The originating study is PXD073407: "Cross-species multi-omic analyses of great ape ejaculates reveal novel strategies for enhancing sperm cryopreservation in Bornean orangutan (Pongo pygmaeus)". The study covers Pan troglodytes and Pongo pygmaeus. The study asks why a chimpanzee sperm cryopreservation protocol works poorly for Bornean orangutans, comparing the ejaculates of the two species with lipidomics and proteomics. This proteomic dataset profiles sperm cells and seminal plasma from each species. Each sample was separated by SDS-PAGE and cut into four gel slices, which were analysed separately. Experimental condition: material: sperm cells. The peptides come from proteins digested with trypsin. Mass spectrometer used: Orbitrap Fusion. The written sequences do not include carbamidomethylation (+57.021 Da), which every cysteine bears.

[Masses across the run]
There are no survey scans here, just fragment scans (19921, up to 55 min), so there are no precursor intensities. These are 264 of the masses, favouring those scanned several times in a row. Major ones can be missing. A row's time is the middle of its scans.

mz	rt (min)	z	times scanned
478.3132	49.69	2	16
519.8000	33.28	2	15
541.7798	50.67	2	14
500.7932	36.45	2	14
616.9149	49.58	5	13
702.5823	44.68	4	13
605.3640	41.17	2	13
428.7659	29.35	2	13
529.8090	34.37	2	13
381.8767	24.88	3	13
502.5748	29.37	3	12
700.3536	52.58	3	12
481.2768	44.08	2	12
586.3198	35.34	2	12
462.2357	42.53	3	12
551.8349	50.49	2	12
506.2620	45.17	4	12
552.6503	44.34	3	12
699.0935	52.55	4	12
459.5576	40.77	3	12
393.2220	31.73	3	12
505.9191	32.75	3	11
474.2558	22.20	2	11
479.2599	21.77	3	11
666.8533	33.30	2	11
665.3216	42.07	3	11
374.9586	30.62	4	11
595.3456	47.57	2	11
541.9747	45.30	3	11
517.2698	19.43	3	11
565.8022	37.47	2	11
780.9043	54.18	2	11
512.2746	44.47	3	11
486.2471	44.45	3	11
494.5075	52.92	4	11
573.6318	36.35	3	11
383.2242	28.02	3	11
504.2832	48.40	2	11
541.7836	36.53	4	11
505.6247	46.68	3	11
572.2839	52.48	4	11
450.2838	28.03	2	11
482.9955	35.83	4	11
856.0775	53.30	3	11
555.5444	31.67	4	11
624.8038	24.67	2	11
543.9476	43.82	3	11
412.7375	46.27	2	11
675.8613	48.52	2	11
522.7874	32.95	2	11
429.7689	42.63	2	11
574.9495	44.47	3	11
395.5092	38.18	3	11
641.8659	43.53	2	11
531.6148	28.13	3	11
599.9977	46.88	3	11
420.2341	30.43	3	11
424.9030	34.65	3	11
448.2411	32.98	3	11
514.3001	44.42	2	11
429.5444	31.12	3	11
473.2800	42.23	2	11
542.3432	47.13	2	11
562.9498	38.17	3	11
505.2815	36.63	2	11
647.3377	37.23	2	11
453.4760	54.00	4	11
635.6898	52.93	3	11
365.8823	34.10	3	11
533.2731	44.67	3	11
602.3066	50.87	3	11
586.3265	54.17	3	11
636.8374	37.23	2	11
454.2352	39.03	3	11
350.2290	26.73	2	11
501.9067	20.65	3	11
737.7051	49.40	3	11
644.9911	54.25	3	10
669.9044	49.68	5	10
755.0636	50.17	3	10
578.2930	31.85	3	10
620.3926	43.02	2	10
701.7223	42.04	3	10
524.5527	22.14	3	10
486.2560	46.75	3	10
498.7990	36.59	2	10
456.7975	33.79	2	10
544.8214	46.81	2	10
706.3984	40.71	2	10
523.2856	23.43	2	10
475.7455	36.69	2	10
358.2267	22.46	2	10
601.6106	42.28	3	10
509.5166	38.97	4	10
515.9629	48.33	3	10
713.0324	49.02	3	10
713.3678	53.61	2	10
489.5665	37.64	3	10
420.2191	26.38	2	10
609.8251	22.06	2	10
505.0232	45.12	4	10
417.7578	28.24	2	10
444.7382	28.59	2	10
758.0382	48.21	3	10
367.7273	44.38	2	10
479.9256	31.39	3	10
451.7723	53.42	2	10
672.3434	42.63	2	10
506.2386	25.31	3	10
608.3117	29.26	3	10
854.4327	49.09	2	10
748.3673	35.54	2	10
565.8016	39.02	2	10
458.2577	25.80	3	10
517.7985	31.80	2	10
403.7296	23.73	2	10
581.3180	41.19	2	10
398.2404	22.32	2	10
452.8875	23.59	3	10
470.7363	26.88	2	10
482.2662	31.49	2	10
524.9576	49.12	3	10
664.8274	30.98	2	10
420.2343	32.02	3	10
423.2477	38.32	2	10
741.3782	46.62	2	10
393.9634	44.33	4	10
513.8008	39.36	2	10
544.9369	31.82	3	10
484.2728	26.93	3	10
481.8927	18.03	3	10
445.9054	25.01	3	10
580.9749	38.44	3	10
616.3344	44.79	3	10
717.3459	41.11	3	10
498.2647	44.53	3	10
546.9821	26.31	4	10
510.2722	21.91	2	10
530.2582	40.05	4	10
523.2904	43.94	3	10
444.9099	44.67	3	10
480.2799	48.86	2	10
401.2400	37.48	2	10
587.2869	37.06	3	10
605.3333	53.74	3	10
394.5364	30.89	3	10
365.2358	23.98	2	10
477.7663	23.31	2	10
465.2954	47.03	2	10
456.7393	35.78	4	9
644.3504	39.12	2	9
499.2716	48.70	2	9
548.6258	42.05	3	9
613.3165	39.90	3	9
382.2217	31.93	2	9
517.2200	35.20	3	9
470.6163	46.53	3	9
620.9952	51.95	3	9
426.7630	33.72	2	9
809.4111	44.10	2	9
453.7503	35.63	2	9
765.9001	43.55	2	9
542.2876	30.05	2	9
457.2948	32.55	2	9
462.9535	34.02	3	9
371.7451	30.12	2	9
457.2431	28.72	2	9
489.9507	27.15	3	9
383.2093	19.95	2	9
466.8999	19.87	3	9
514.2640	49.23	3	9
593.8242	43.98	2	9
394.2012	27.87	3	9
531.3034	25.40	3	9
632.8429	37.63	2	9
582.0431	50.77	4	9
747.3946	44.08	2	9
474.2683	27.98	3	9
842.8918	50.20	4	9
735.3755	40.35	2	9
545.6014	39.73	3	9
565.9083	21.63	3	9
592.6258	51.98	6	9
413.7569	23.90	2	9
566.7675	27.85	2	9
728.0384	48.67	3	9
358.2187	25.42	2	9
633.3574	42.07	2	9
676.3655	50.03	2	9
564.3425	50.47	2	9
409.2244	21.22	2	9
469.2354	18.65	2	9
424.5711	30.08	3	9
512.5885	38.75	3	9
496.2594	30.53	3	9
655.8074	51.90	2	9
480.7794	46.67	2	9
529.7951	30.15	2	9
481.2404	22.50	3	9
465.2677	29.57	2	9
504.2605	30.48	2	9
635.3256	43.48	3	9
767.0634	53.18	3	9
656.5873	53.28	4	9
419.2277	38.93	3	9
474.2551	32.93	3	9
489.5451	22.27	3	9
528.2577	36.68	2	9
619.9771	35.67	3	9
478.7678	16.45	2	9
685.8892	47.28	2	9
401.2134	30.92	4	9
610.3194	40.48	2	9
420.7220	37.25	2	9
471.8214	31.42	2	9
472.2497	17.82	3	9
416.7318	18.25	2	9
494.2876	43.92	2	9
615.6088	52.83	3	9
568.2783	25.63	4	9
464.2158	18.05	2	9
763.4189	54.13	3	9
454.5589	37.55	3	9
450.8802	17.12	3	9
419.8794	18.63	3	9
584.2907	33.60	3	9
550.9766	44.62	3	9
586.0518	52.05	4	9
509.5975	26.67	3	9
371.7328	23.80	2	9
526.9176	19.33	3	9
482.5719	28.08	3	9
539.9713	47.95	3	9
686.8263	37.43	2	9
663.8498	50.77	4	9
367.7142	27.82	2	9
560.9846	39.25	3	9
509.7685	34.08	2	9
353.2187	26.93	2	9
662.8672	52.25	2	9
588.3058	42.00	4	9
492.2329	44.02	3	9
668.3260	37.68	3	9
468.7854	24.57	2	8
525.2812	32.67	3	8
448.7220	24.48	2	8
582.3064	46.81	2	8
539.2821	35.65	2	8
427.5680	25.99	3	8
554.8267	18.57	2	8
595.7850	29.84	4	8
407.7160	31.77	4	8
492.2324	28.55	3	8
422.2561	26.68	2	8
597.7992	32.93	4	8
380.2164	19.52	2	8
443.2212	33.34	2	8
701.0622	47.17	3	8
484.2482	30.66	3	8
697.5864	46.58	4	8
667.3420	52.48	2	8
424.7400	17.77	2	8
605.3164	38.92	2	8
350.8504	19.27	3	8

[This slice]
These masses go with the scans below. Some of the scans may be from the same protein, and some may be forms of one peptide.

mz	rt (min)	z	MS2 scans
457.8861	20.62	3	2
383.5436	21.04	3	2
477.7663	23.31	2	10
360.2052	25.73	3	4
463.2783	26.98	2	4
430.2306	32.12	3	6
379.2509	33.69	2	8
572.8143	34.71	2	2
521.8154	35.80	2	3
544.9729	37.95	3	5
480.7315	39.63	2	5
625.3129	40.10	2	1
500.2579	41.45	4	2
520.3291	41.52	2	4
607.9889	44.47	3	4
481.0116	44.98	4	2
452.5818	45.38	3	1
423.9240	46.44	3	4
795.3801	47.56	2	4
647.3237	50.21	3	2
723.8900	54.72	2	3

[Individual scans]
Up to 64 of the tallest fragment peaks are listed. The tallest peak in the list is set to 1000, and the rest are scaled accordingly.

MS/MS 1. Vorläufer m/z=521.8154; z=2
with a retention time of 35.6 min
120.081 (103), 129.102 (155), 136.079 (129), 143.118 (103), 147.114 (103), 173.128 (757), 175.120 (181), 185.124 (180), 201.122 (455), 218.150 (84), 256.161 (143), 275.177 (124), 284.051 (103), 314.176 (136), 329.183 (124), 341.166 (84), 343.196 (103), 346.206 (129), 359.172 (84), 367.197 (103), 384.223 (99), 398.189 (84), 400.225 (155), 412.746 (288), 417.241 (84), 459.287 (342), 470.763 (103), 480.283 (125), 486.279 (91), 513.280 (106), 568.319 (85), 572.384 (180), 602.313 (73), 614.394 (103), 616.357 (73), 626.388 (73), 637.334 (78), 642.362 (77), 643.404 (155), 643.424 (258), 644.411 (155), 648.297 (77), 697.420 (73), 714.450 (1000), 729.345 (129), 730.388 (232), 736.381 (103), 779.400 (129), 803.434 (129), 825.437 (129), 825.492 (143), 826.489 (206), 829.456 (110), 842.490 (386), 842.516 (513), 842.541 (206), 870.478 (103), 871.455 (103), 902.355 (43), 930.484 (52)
Labelled peaks: 147.114 [y1 +K], 275.177 [y2 +Q], 346.206 [y3 +A], 459.287 [y4 +L], 572.384 [y5 +L], 643.404 [y6 +A], 714.450 [y7 +A], 842.516 [y8 +Q], 201.122 [b2 +SL], 329.183 [b3 +Q], 400.225 [b4 +A], 697.420 [b7 +ALL], 129.102 [y1-H2O], 626.388 [y6-NH3], 825.492 [y8-NH3], 173.128 [a2], 384.223 [int LQAA]
Top hit: SLQAALLAQK
How sure: 99%
Next best: none close

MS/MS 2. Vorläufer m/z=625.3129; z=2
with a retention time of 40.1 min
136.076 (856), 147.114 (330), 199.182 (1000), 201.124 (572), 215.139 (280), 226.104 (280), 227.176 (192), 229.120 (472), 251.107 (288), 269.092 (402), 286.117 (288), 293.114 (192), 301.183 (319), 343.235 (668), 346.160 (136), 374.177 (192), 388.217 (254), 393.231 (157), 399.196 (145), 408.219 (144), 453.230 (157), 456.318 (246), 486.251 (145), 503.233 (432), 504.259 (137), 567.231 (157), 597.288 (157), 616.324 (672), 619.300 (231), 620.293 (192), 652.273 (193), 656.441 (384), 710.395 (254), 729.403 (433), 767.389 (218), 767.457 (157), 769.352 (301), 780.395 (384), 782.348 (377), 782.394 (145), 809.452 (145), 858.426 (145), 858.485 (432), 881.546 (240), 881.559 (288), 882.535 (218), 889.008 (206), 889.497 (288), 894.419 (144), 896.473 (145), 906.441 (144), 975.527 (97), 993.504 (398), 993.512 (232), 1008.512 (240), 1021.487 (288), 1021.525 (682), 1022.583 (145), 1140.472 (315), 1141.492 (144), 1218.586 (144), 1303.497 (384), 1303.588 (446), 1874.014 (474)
Labelled peaks: 147.114 [y1 +K], 301.183 [y3 +PG], 388.217 [y4 +S], 503.233 [y5 +D], 616.324 [y6 +L], 729.403 [y7 +L], 1021.525 [y9 +YE], 229.120 [b2 +EV], 374.177 [b3-H2O], 201.124 [a2], 136.076 [immonium Y]
Top hit: EVYELLDSPGK
How sure: 60%
Next best: something unlisted 40%

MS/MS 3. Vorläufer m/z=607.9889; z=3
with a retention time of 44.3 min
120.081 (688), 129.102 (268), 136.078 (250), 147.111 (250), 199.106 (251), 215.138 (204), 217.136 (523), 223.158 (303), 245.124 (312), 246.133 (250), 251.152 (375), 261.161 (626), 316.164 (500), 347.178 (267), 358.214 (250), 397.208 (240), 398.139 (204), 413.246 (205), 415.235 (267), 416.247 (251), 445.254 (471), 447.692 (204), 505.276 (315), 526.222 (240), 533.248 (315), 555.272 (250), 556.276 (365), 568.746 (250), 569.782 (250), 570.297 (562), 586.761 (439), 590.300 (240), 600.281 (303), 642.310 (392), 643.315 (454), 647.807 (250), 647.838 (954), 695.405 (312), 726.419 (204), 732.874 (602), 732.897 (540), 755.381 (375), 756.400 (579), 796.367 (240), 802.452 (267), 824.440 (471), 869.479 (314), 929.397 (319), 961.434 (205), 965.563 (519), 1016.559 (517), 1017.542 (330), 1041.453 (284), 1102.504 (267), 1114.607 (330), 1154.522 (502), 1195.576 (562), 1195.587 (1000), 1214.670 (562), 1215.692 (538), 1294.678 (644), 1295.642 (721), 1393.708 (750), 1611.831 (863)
Labelled peaks: 445.254 [y4], 695.405 [y6 +HL], 824.440 [y7 +E], 569.782 [y10²⁺ +ADQ], 1195.576 [y11 +G], 647.838 [y12²⁺ +V], 1393.708 [y13 +V], 732.874 [y14²⁺ +A], 1611.831 [y15 +F], 570.297 [y16³⁺ +P], 358.214 [b3 +IPF], 415.235 [int PFAV], 120.081 [immonium F]
Top hit: IPFAVVGADQEHLVNGR
How sure: 99%
Next best: none close

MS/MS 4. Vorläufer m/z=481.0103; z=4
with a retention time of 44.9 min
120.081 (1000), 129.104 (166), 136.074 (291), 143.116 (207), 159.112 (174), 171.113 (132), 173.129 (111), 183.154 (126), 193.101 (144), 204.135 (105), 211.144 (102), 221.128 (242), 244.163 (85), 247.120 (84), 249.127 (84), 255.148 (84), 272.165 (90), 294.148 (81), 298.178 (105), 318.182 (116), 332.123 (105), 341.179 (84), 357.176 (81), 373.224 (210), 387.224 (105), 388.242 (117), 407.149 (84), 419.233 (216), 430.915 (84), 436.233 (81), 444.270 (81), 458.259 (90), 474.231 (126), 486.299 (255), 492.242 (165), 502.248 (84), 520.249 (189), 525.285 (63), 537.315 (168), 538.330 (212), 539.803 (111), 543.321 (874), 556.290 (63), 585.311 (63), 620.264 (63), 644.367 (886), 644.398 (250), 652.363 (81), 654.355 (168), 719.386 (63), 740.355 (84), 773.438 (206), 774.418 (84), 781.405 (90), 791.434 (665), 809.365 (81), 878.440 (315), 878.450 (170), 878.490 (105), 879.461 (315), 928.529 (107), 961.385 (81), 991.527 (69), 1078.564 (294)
Labelled peaks: 244.163 [y2 +PK], 537.315 [y4 +HR], 652.363 [y5 +D], 781.405 [y6 +E], 878.450 [y7 +P], 991.527 [y8 +L], 1078.564 [y9 +S], 407.149 [b4], 520.249 [b5 +I], 129.104 [y1-H2O], 332.123 [b3-H2O], 879.461 [b16-NH3²⁺], 492.242 [a5], 136.074 [immonium Y]
Top hit: EYGGIIPISLPEDHRPK
How sure: 99%
Next best: none close

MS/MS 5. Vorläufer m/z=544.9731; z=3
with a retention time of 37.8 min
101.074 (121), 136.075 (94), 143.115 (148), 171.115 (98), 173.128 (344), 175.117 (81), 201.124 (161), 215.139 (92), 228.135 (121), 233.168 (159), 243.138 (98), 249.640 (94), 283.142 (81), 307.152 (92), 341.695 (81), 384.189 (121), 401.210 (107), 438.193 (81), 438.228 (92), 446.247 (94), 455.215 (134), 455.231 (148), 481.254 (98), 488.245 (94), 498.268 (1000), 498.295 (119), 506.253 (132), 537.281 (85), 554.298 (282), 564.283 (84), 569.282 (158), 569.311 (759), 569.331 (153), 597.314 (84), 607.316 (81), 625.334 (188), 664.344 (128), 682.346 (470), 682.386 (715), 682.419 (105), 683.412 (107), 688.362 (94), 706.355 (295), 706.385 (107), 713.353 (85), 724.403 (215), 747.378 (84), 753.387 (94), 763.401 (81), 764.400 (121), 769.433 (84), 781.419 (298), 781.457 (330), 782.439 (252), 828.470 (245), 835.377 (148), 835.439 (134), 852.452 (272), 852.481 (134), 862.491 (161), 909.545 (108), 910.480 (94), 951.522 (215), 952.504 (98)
Labelled peaks: 175.117 [y1 +R], 401.210 [y3 +PE], 498.268 [y4 +P], 249.640 [y4²⁺], 569.311 [y5 +A], 682.386 [y6 +I], 341.695 [y6²⁺], 781.457 [y7 +V], 171.115 [b2 +VA], 554.298 [b6], 625.334 [b7 +A], 724.403 [b8 +V], 852.452 [b9 +Q], 951.522 [b10 +V], 384.189 [y3-NH3], 607.316 [b7-H2O], 706.385 [b8-H2O], 835.439 [b9-NH3], 143.115 [a2], 228.135 [int VQ], 283.142 [int PAN]
Top hit: VAPANTAVQVIAPPER
How sure: 99%
Next best: none close

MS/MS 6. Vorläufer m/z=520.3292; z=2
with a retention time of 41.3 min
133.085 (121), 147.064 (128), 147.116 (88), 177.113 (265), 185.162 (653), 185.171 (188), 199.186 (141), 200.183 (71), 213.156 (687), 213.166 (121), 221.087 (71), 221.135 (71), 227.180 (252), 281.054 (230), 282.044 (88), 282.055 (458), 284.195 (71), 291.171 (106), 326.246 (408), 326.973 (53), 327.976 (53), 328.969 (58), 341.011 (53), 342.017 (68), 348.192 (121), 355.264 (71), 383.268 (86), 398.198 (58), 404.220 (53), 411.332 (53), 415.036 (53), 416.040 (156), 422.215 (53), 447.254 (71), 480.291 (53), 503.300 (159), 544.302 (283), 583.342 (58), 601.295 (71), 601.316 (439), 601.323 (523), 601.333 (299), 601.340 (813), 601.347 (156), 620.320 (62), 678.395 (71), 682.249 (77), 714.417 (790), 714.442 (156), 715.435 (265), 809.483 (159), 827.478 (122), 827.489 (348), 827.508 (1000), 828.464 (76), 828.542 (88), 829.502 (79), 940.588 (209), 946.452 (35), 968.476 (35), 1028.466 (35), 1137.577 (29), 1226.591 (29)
Labelled peaks: 147.116 [y1 +K], 291.171 [y3 +SG], 348.192 [y4 +G], 447.254 [y5 +V], 544.302 [y6 +P], 601.333 [y7 +G], 714.417 [y8 +L], 827.508 [y9 +L], 940.588 [y10 +L], 213.156 [b2 +VL], 326.246 [b3 +L], 809.483 [y9-H2O], 185.162 [a2]
Top hit: VLLLGPVGSGK
How sure: 99%
Next best: none close

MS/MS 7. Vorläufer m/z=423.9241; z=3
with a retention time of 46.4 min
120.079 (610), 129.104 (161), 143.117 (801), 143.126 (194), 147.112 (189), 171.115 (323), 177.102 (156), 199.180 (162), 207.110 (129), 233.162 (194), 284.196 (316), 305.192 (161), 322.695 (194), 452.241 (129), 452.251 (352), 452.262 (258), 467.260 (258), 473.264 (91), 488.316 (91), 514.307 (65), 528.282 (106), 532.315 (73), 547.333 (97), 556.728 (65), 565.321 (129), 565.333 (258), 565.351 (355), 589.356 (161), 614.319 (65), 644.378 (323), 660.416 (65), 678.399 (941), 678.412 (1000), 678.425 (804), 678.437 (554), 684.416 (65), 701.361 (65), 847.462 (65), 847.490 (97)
Labelled peaks: -
Top hit: unknown

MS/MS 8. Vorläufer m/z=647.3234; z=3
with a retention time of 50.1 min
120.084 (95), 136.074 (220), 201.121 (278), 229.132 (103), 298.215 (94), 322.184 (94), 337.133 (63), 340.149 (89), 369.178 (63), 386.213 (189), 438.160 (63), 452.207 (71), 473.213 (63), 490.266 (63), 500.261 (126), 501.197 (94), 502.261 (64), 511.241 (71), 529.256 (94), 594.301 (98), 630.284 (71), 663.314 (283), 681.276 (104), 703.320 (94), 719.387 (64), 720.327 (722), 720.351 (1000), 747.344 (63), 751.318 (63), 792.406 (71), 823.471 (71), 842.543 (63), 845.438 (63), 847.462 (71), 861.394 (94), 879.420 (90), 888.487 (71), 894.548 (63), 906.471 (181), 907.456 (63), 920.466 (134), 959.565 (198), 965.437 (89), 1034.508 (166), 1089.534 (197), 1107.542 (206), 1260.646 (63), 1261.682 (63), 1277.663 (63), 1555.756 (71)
Labelled peaks: 386.213 [y3 +PNR], 500.261 [y4 +N], 663.314 [y5 +Y], 720.351 [y6 +G], 920.466 [y8 +SL], 1034.508 [y9 +N], 1260.646 [y11 +LL], 906.471 [b8], 1107.542 [b10 +NS], 1277.663 [b12 +LG], 703.320 [y6-NH3], 1089.534 [b10-H2O], 201.121 [a2], 136.074 [immonium Y]
Top hit: DLDQAHLLNSLGYNPNR
How sure: 99%
Next best: none close

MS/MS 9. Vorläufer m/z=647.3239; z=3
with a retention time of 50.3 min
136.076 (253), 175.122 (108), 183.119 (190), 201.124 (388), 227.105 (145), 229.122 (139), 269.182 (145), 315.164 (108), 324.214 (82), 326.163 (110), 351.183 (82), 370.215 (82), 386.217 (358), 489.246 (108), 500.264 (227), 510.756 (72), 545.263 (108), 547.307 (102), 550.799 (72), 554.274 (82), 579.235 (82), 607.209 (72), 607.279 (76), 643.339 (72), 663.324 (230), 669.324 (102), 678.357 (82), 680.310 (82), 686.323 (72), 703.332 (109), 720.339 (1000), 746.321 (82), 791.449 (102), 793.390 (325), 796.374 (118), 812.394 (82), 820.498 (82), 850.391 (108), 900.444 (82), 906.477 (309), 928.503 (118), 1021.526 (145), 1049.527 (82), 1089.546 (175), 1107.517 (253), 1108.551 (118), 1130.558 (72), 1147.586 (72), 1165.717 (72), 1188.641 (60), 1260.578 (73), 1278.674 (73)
The same precursor as scan 8 and at about the same time. The peaks in common include that scan's b8, y3, y4, y5 and y6.
Labelled peaks: 175.122 [y1 +R], 386.217 [y3 +PN], 500.264 [y4 +N], 663.324 [y5 +Y], 720.339 [y6 +G], 1147.586 [y10], 229.122 [b2 +DL], 680.310 [b6], 793.390 [b7 +L], 906.477 [b8 +L], 510.756 [b9²⁺ +N], 554.274 [b10²⁺ +S], 703.332 [y6-NH3], 1130.558 [y10-NH3], 1089.546 [b10-H2O], 545.263 [b10-H2O²⁺], 201.124 [a2], 136.076 [immonium Y]
Top hit: DLDQAHLLNSLGYNPNR
How sure: 99%
Next best: none close

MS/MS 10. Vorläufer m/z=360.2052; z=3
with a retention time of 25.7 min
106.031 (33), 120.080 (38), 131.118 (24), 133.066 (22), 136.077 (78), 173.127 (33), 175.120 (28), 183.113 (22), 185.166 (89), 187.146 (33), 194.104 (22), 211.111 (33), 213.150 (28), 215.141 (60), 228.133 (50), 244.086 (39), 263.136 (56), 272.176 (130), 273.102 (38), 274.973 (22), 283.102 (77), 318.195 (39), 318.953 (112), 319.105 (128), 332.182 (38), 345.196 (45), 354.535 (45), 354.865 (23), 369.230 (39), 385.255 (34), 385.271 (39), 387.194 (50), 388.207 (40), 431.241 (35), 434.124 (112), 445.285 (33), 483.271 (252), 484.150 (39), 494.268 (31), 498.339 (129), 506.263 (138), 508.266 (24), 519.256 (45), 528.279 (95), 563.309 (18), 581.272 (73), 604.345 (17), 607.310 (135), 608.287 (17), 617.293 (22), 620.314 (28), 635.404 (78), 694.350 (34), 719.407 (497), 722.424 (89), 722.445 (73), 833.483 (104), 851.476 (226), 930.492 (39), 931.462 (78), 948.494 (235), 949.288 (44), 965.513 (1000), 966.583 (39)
Labelled peaks: 175.120 [y1 +R], 272.176 [y2 +P], 385.255 [y3 +L], 498.339 [y4 +L], 635.404 [y5 +H], 722.424 [y6 +S], 851.476 [y7 +E], 965.513 [y8 +N], 483.271 [y8²⁺], 228.133 [b2 +LN], 581.272 [b5 +ESH], 694.350 [b6 +L], 948.494 [y8-NH3], 211.111 [b2-NH3], 354.535 [precursor-NH3³⁺]
Top hit: LNESHLLPR
How sure: 99%
Next best: none close

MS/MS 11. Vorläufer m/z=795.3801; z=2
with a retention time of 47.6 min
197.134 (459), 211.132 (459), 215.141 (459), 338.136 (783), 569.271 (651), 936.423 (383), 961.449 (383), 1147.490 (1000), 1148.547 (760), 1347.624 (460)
Labelled peaks: 569.271 [y4], 961.449 [y8], 1147.490 [y10 +AD], 1347.624 [y12 +SL], 215.141 [a2]
Top hit: EISLADAGTYYCVK
How sure: 90%
Next best: none close

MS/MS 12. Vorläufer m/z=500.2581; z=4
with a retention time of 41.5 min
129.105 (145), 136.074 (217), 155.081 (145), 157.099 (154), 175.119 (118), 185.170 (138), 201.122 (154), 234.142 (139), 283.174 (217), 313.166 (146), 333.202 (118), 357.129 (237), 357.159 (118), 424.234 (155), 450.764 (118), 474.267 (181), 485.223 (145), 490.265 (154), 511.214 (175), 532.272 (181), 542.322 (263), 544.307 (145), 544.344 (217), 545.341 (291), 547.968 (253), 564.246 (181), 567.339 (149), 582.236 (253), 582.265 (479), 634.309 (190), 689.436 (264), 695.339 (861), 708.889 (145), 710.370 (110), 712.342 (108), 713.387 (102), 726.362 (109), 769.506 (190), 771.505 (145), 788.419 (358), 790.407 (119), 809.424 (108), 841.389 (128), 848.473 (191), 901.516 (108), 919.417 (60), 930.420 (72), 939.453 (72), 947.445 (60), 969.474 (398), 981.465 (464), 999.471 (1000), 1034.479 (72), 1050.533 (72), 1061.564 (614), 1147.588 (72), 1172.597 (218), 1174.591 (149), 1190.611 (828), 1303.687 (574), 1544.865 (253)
Labelled peaks: 175.119 [y1 +R], 424.234 [y7²⁺], 1061.564 [y9 +DV], 1190.611 [y10 +E], 1303.687 [y11 +L], 708.889 [y12²⁺ +L], 547.968 [y15³⁺ +PGA], 511.214 [b6], 695.339 [b8 +AL], 1172.597 [y10-H2O], 564.246 [b7-H2O], 790.407 [b9-H2O], 1034.479 [b11-H2O], 157.099 [a2]
Top hit: SPGDPGALLEDVAHNPRPR
How sure: 90%
Next best: none close

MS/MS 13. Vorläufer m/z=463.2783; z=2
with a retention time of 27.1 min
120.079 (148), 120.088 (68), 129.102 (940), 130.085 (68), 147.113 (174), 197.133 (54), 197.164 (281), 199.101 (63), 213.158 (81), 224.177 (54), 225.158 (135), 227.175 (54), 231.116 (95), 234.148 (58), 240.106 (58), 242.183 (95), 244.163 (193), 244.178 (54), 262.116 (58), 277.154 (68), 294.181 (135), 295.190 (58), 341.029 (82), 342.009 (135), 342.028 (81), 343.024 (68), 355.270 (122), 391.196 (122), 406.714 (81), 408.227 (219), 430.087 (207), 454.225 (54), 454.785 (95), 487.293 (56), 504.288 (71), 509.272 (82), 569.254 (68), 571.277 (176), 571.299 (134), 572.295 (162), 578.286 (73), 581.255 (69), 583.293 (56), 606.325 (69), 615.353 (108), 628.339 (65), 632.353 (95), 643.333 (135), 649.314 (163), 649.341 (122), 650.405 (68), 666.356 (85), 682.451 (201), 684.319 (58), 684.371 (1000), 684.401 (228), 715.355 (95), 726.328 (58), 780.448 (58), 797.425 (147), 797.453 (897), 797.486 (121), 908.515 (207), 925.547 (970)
Labelled peaks: 147.113 [y1 +K], 294.181 [y2 +F], 408.227 [y3 +N], 571.277 [y4 +Y], 684.371 [y5 +I], 797.453 [y6 +L], 242.183 [b2 +KL], 355.270 [b3 +I], 129.102 [y1-H2O], 130.085 [y1-NH3], 277.154 [y2-NH3], 391.196 [y3-NH3], 224.177 [b2-H2O], 225.158 [b2-NH3], 615.353 [b5-NH3], 925.547 [precursor], 120.079 [immonium F]
Top hit: KLIYNFK
How sure: 99%
Next best: none close

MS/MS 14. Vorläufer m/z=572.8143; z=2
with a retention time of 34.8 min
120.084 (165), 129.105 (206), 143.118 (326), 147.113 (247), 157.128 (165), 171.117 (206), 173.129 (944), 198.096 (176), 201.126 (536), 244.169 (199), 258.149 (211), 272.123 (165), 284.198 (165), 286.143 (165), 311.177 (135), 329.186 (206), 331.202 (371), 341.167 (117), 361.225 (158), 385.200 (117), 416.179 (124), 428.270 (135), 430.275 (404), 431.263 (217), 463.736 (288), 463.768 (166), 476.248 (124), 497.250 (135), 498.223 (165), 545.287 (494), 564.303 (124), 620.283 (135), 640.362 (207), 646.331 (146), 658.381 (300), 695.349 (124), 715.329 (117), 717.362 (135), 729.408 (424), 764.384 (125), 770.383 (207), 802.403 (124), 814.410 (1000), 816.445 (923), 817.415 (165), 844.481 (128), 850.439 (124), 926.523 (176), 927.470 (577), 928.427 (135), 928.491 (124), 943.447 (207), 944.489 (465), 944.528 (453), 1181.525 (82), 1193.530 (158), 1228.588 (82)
Labelled peaks: 147.113 [y1 +K], 244.169 [y2 +P], 331.202 [y3 +S], 545.287 [y5 +DV], 658.381 [y6 +L], 729.408 [y7 +A], 816.445 [y8 +S], 944.489 [y9 +Q], 201.126 [b2 +SL], 329.186 [b3 +Q], 640.362 [y6-H2O], 927.470 [y9-NH3], 311.177 [b3-H2O], 173.129 [a2], 564.303 [precursor-NH3²⁺]
Top hit: SLQSALDVSPK
How sure: 99%
Next best: none close

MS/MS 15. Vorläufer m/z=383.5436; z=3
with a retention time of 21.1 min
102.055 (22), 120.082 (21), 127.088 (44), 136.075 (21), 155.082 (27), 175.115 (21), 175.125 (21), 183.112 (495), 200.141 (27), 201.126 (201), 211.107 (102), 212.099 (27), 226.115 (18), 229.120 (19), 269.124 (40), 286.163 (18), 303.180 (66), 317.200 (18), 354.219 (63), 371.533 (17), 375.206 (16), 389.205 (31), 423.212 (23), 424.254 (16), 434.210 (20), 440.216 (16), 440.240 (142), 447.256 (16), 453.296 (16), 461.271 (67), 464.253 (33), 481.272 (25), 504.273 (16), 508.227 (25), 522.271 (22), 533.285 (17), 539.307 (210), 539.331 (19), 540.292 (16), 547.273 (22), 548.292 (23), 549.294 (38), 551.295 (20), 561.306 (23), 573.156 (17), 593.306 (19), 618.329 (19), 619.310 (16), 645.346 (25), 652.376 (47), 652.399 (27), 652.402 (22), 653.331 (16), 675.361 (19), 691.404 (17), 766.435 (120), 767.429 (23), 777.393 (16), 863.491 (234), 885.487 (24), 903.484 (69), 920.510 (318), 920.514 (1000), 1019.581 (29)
Labelled peaks: 303.180 [y2 +QR], 440.240 [y3 +H], 539.307 [y4 +V], 652.399 [y5 +I], 766.435 [y6 +N], 863.491 [y7 +P], 920.510 [y8 +G], 1019.581 [y9 +V], 229.120 [b2 +EV], 423.212 [y3-NH3], 375.206 [y6-NH3²⁺], 903.484 [y8-NH3], 211.107 [b2-H2O], 593.306 [b6-NH3], 102.055 [a1], 201.126 [a2], 269.124 [int GPN]
Top hit: EVGPNIVHQR
How sure: 99%
Next best: none close

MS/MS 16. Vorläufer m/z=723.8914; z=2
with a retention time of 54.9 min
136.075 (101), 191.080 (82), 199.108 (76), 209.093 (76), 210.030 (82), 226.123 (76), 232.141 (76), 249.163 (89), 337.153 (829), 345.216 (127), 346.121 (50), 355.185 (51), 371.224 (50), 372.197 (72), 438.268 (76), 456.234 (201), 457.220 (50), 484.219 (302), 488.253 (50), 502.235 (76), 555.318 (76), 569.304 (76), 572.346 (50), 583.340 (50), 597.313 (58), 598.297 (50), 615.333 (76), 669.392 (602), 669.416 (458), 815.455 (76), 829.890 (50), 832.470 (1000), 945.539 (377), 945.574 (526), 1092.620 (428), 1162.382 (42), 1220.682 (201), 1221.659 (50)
Labelled peaks: 232.141 [y2 +GR], 572.346 [y5 +NII], 669.416 [y6 +P], 832.470 [y7 +Y], 945.539 [y8 +I], 1092.620 [y9 +F], 1220.682 [y10 +Q], 502.235 [b4], 555.318 [y5-NH3], 815.455 [y7-NH3], 209.093 [b2-H2O], 337.153 [b3-H2O], 484.219 [b4-H2O], 597.313 [b5-H2O], 598.297 [b5-NH3], 199.108 [a2], 438.268 [int PNII], 488.253 [int IYPN], 136.075 [immonium Y]
Top hit: EPQFIYPNIIGR
How sure: 99%
Next best: none close

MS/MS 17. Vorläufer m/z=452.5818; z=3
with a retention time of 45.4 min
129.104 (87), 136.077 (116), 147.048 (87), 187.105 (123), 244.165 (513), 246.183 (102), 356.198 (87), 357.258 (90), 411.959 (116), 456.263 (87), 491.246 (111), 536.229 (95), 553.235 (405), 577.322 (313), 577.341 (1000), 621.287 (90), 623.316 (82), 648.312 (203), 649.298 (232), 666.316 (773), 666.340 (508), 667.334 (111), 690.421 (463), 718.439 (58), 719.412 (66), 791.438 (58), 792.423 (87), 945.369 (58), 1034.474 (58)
Labelled peaks: 244.165 [y2 +PK], 577.341 [y5 +GYL], 690.421 [y6 +L], 553.235 [b5], 666.316 [b6 +L], 648.312 [b6-H2O], 649.298 [b6-NH3], 491.246 [b9-H2O²⁺], 136.077 [immonium Y]
Top hit: EHATNLLGYLPK
How sure: 90%
Next best: none close

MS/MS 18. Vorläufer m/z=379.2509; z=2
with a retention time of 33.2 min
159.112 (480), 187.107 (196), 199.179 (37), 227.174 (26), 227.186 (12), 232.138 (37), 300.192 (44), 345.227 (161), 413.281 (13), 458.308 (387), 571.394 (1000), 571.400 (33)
Labelled peaks: 232.138 [y2 +GR], 345.227 [y3 +L], 458.308 [y4 +L], 571.394 [y5 +I], 187.107 [b2 +SV], 300.192 [b3 +I], 413.281 [b4 +L], 159.112 [a2], 199.179 [int IL-CO], 227.174 [int IL]
Top hit: SVILLGR
How sure: 98%
Next best: none close

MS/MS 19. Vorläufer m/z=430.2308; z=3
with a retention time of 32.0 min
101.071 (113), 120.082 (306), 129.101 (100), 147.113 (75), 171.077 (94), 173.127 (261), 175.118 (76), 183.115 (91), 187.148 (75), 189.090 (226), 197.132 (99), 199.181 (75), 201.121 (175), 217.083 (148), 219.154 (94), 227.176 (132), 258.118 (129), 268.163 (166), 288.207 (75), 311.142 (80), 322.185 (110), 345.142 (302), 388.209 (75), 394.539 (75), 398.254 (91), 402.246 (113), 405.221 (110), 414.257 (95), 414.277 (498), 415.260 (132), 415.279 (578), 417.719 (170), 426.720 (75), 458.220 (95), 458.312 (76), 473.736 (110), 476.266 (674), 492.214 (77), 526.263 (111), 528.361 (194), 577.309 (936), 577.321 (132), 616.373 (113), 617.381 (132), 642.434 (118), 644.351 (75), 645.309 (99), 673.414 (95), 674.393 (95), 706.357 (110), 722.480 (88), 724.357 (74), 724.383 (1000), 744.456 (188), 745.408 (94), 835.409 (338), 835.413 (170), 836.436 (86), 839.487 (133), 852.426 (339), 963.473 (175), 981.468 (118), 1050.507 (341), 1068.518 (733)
Labelled peaks: -
Top hit: unknown

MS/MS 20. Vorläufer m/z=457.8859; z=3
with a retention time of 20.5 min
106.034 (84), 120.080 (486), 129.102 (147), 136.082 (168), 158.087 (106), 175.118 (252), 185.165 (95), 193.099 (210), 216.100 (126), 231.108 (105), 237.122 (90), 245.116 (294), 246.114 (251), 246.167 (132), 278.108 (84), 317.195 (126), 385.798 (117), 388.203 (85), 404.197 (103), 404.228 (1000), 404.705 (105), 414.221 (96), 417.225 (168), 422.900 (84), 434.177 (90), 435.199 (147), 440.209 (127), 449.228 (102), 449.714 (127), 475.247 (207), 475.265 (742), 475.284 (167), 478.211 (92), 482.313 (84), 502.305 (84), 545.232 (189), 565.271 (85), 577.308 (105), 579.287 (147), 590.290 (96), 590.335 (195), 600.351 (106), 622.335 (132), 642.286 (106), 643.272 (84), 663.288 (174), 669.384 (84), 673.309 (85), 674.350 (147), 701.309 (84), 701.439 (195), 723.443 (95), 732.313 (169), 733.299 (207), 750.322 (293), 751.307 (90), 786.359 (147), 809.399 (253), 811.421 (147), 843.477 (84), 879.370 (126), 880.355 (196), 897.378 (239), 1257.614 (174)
Labelled peaks: 175.118 [y1 +R], 317.195 [y3 +AA], 404.228 [y4 +S], 475.265 [y5 +A], 622.335 [y6 +F], 1257.614 [y13], 663.288 [b7], 750.322 [b8 +S], 897.378 [b9 +F], 434.177 [b5-NH3], 732.313 [b8-H2O], 733.299 [b8-NH3], 879.370 [b9-H2O], 880.355 [b9-NH3], 120.080 [immonium F]
Top hit: NAAHGPDSFASAAR
How sure: 99%
Next best: none close

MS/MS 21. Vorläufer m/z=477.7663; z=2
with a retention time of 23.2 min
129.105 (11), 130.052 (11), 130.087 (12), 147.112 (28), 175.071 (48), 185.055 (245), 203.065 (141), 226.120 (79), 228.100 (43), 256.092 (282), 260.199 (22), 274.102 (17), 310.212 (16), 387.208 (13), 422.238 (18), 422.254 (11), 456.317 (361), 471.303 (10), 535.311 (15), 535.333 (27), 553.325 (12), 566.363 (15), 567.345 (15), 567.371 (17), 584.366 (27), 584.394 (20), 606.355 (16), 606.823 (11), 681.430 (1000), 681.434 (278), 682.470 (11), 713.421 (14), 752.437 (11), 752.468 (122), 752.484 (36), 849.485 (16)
Labelled peaks: 147.112 [y1 +K], 260.199 [y2 +L], 456.317 [y4 +PV], 584.366 [y5 +Q], 681.430 [y6 +P], 752.468 [y7 +A], 203.065 [b2 +DS], 274.102 [b3 +A], 130.087 [y1-NH3], 567.345 [y5-NH3], 185.055 [b2-H2O], 256.092 [b3-H2O], 175.071 [a2], 226.120 [int PQ], 310.212 [int PVL], 422.238 [int PQPV]
Top hit: DSAPQPVLK
How sure: 99%
Next best: none close

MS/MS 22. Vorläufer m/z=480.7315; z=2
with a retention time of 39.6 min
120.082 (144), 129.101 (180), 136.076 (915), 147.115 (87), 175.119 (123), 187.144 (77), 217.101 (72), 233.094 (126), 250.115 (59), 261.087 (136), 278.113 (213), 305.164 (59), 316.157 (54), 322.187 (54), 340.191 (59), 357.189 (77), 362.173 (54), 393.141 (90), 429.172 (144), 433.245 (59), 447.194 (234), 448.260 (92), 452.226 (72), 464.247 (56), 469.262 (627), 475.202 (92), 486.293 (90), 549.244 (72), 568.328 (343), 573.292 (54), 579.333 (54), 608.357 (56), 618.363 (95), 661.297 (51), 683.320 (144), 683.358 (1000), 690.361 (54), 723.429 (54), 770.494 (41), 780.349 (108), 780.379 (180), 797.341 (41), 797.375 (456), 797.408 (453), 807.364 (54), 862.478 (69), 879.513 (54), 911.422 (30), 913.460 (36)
Labelled peaks: 175.119 [y1 +R], 322.187 [y2 +F], 469.262 [y3 +F], 568.328 [y4 +V], 683.358 [y5 +D], 797.408 [y6 +N], 278.113 [b2 +YN], 393.141 [b3 +D], 305.164 [y2-NH3], 452.226 [y3-NH3], 780.379 [y6-NH3], 261.087 [b2-NH3], 250.115 [a2], 362.173 [int DVF], 120.082 [immonium F], 136.076 [immonium Y]
Top hit: YNDVFFR
How sure: 99%
Next best: none close

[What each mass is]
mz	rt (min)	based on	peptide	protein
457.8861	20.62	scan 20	NAAHGPDSFASAAR	NME7
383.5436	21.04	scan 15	EVGPNIVHQR	ACTRT3
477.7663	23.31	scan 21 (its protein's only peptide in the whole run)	DSAPQPVLK	SPANX N member 3 (Q6SJ81) (rests on one peptide)
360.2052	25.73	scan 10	LNESHLLPR	Septin (A0A2J8LAF4)
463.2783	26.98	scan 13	KLIYNFK	SIRPD
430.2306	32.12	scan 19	not assigned	-
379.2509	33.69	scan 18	SVILLGR	KLK3
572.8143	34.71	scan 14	SLQSALDVSPK	VRK3
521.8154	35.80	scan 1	SLQAALLAQK	AK8
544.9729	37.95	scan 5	VAPANTAVQVIAPPER	ACTRT3
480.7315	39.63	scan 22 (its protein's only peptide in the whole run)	YNDVFFR	ZPBP2 (rests on one peptide)
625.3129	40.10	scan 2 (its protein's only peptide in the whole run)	EVYELLDSPGK (uncertain)	PAICS, if the peptide is right (rests on one peptide)
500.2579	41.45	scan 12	SPGDPGALLEDVAHNPRPR	SUN5
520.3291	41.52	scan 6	VLLLGPVGSGK	AK8
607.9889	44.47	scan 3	IPFAVVGADQEHLVNGR	Septin (A0A2J8LAF4)
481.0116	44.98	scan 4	EYGGIIPISLPEDHRPK	SPMIP4
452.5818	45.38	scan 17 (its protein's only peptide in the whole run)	EHATNLLGYLPK	MNS1 (rests on one peptide)
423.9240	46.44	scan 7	not assigned	-
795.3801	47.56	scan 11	EISLADAGTYYCVK	SIRPD
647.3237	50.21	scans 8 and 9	DLDQAHLLNSLGYNPNR	AK8
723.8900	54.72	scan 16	EPQFIYPNIIGR	ACTRT3

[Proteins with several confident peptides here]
- Scans 1, 6, 8 and 9: 3 peptides of Adenylate kinase 8 (AK8, H2QY34, Pan troglodytes). These scans cover residues 271-291 and 358-374 of its 479 residues.
- Scans 3 and 10: 2 peptides of Septin (CK820_G0031266, A0A2J8LAF4, Pan troglodytes). These scans cover residues 297-313 and 367-375 of its 410 residues.
- Scans 5, 15 and 16: 3 peptides of Actin related protein M1 (ACTRT3, H2QNP8, Pan troglodytes). These scans cover residues 26-37, 317-332 and 361-370 of its 372 residues.
- Scans 11 and 13: 2 peptides of Signal regulatory protein delta (SIRPD, H2QJT6, Pan troglodytes). These scans cover residues 73-79 and 106-119 of its 198 residues.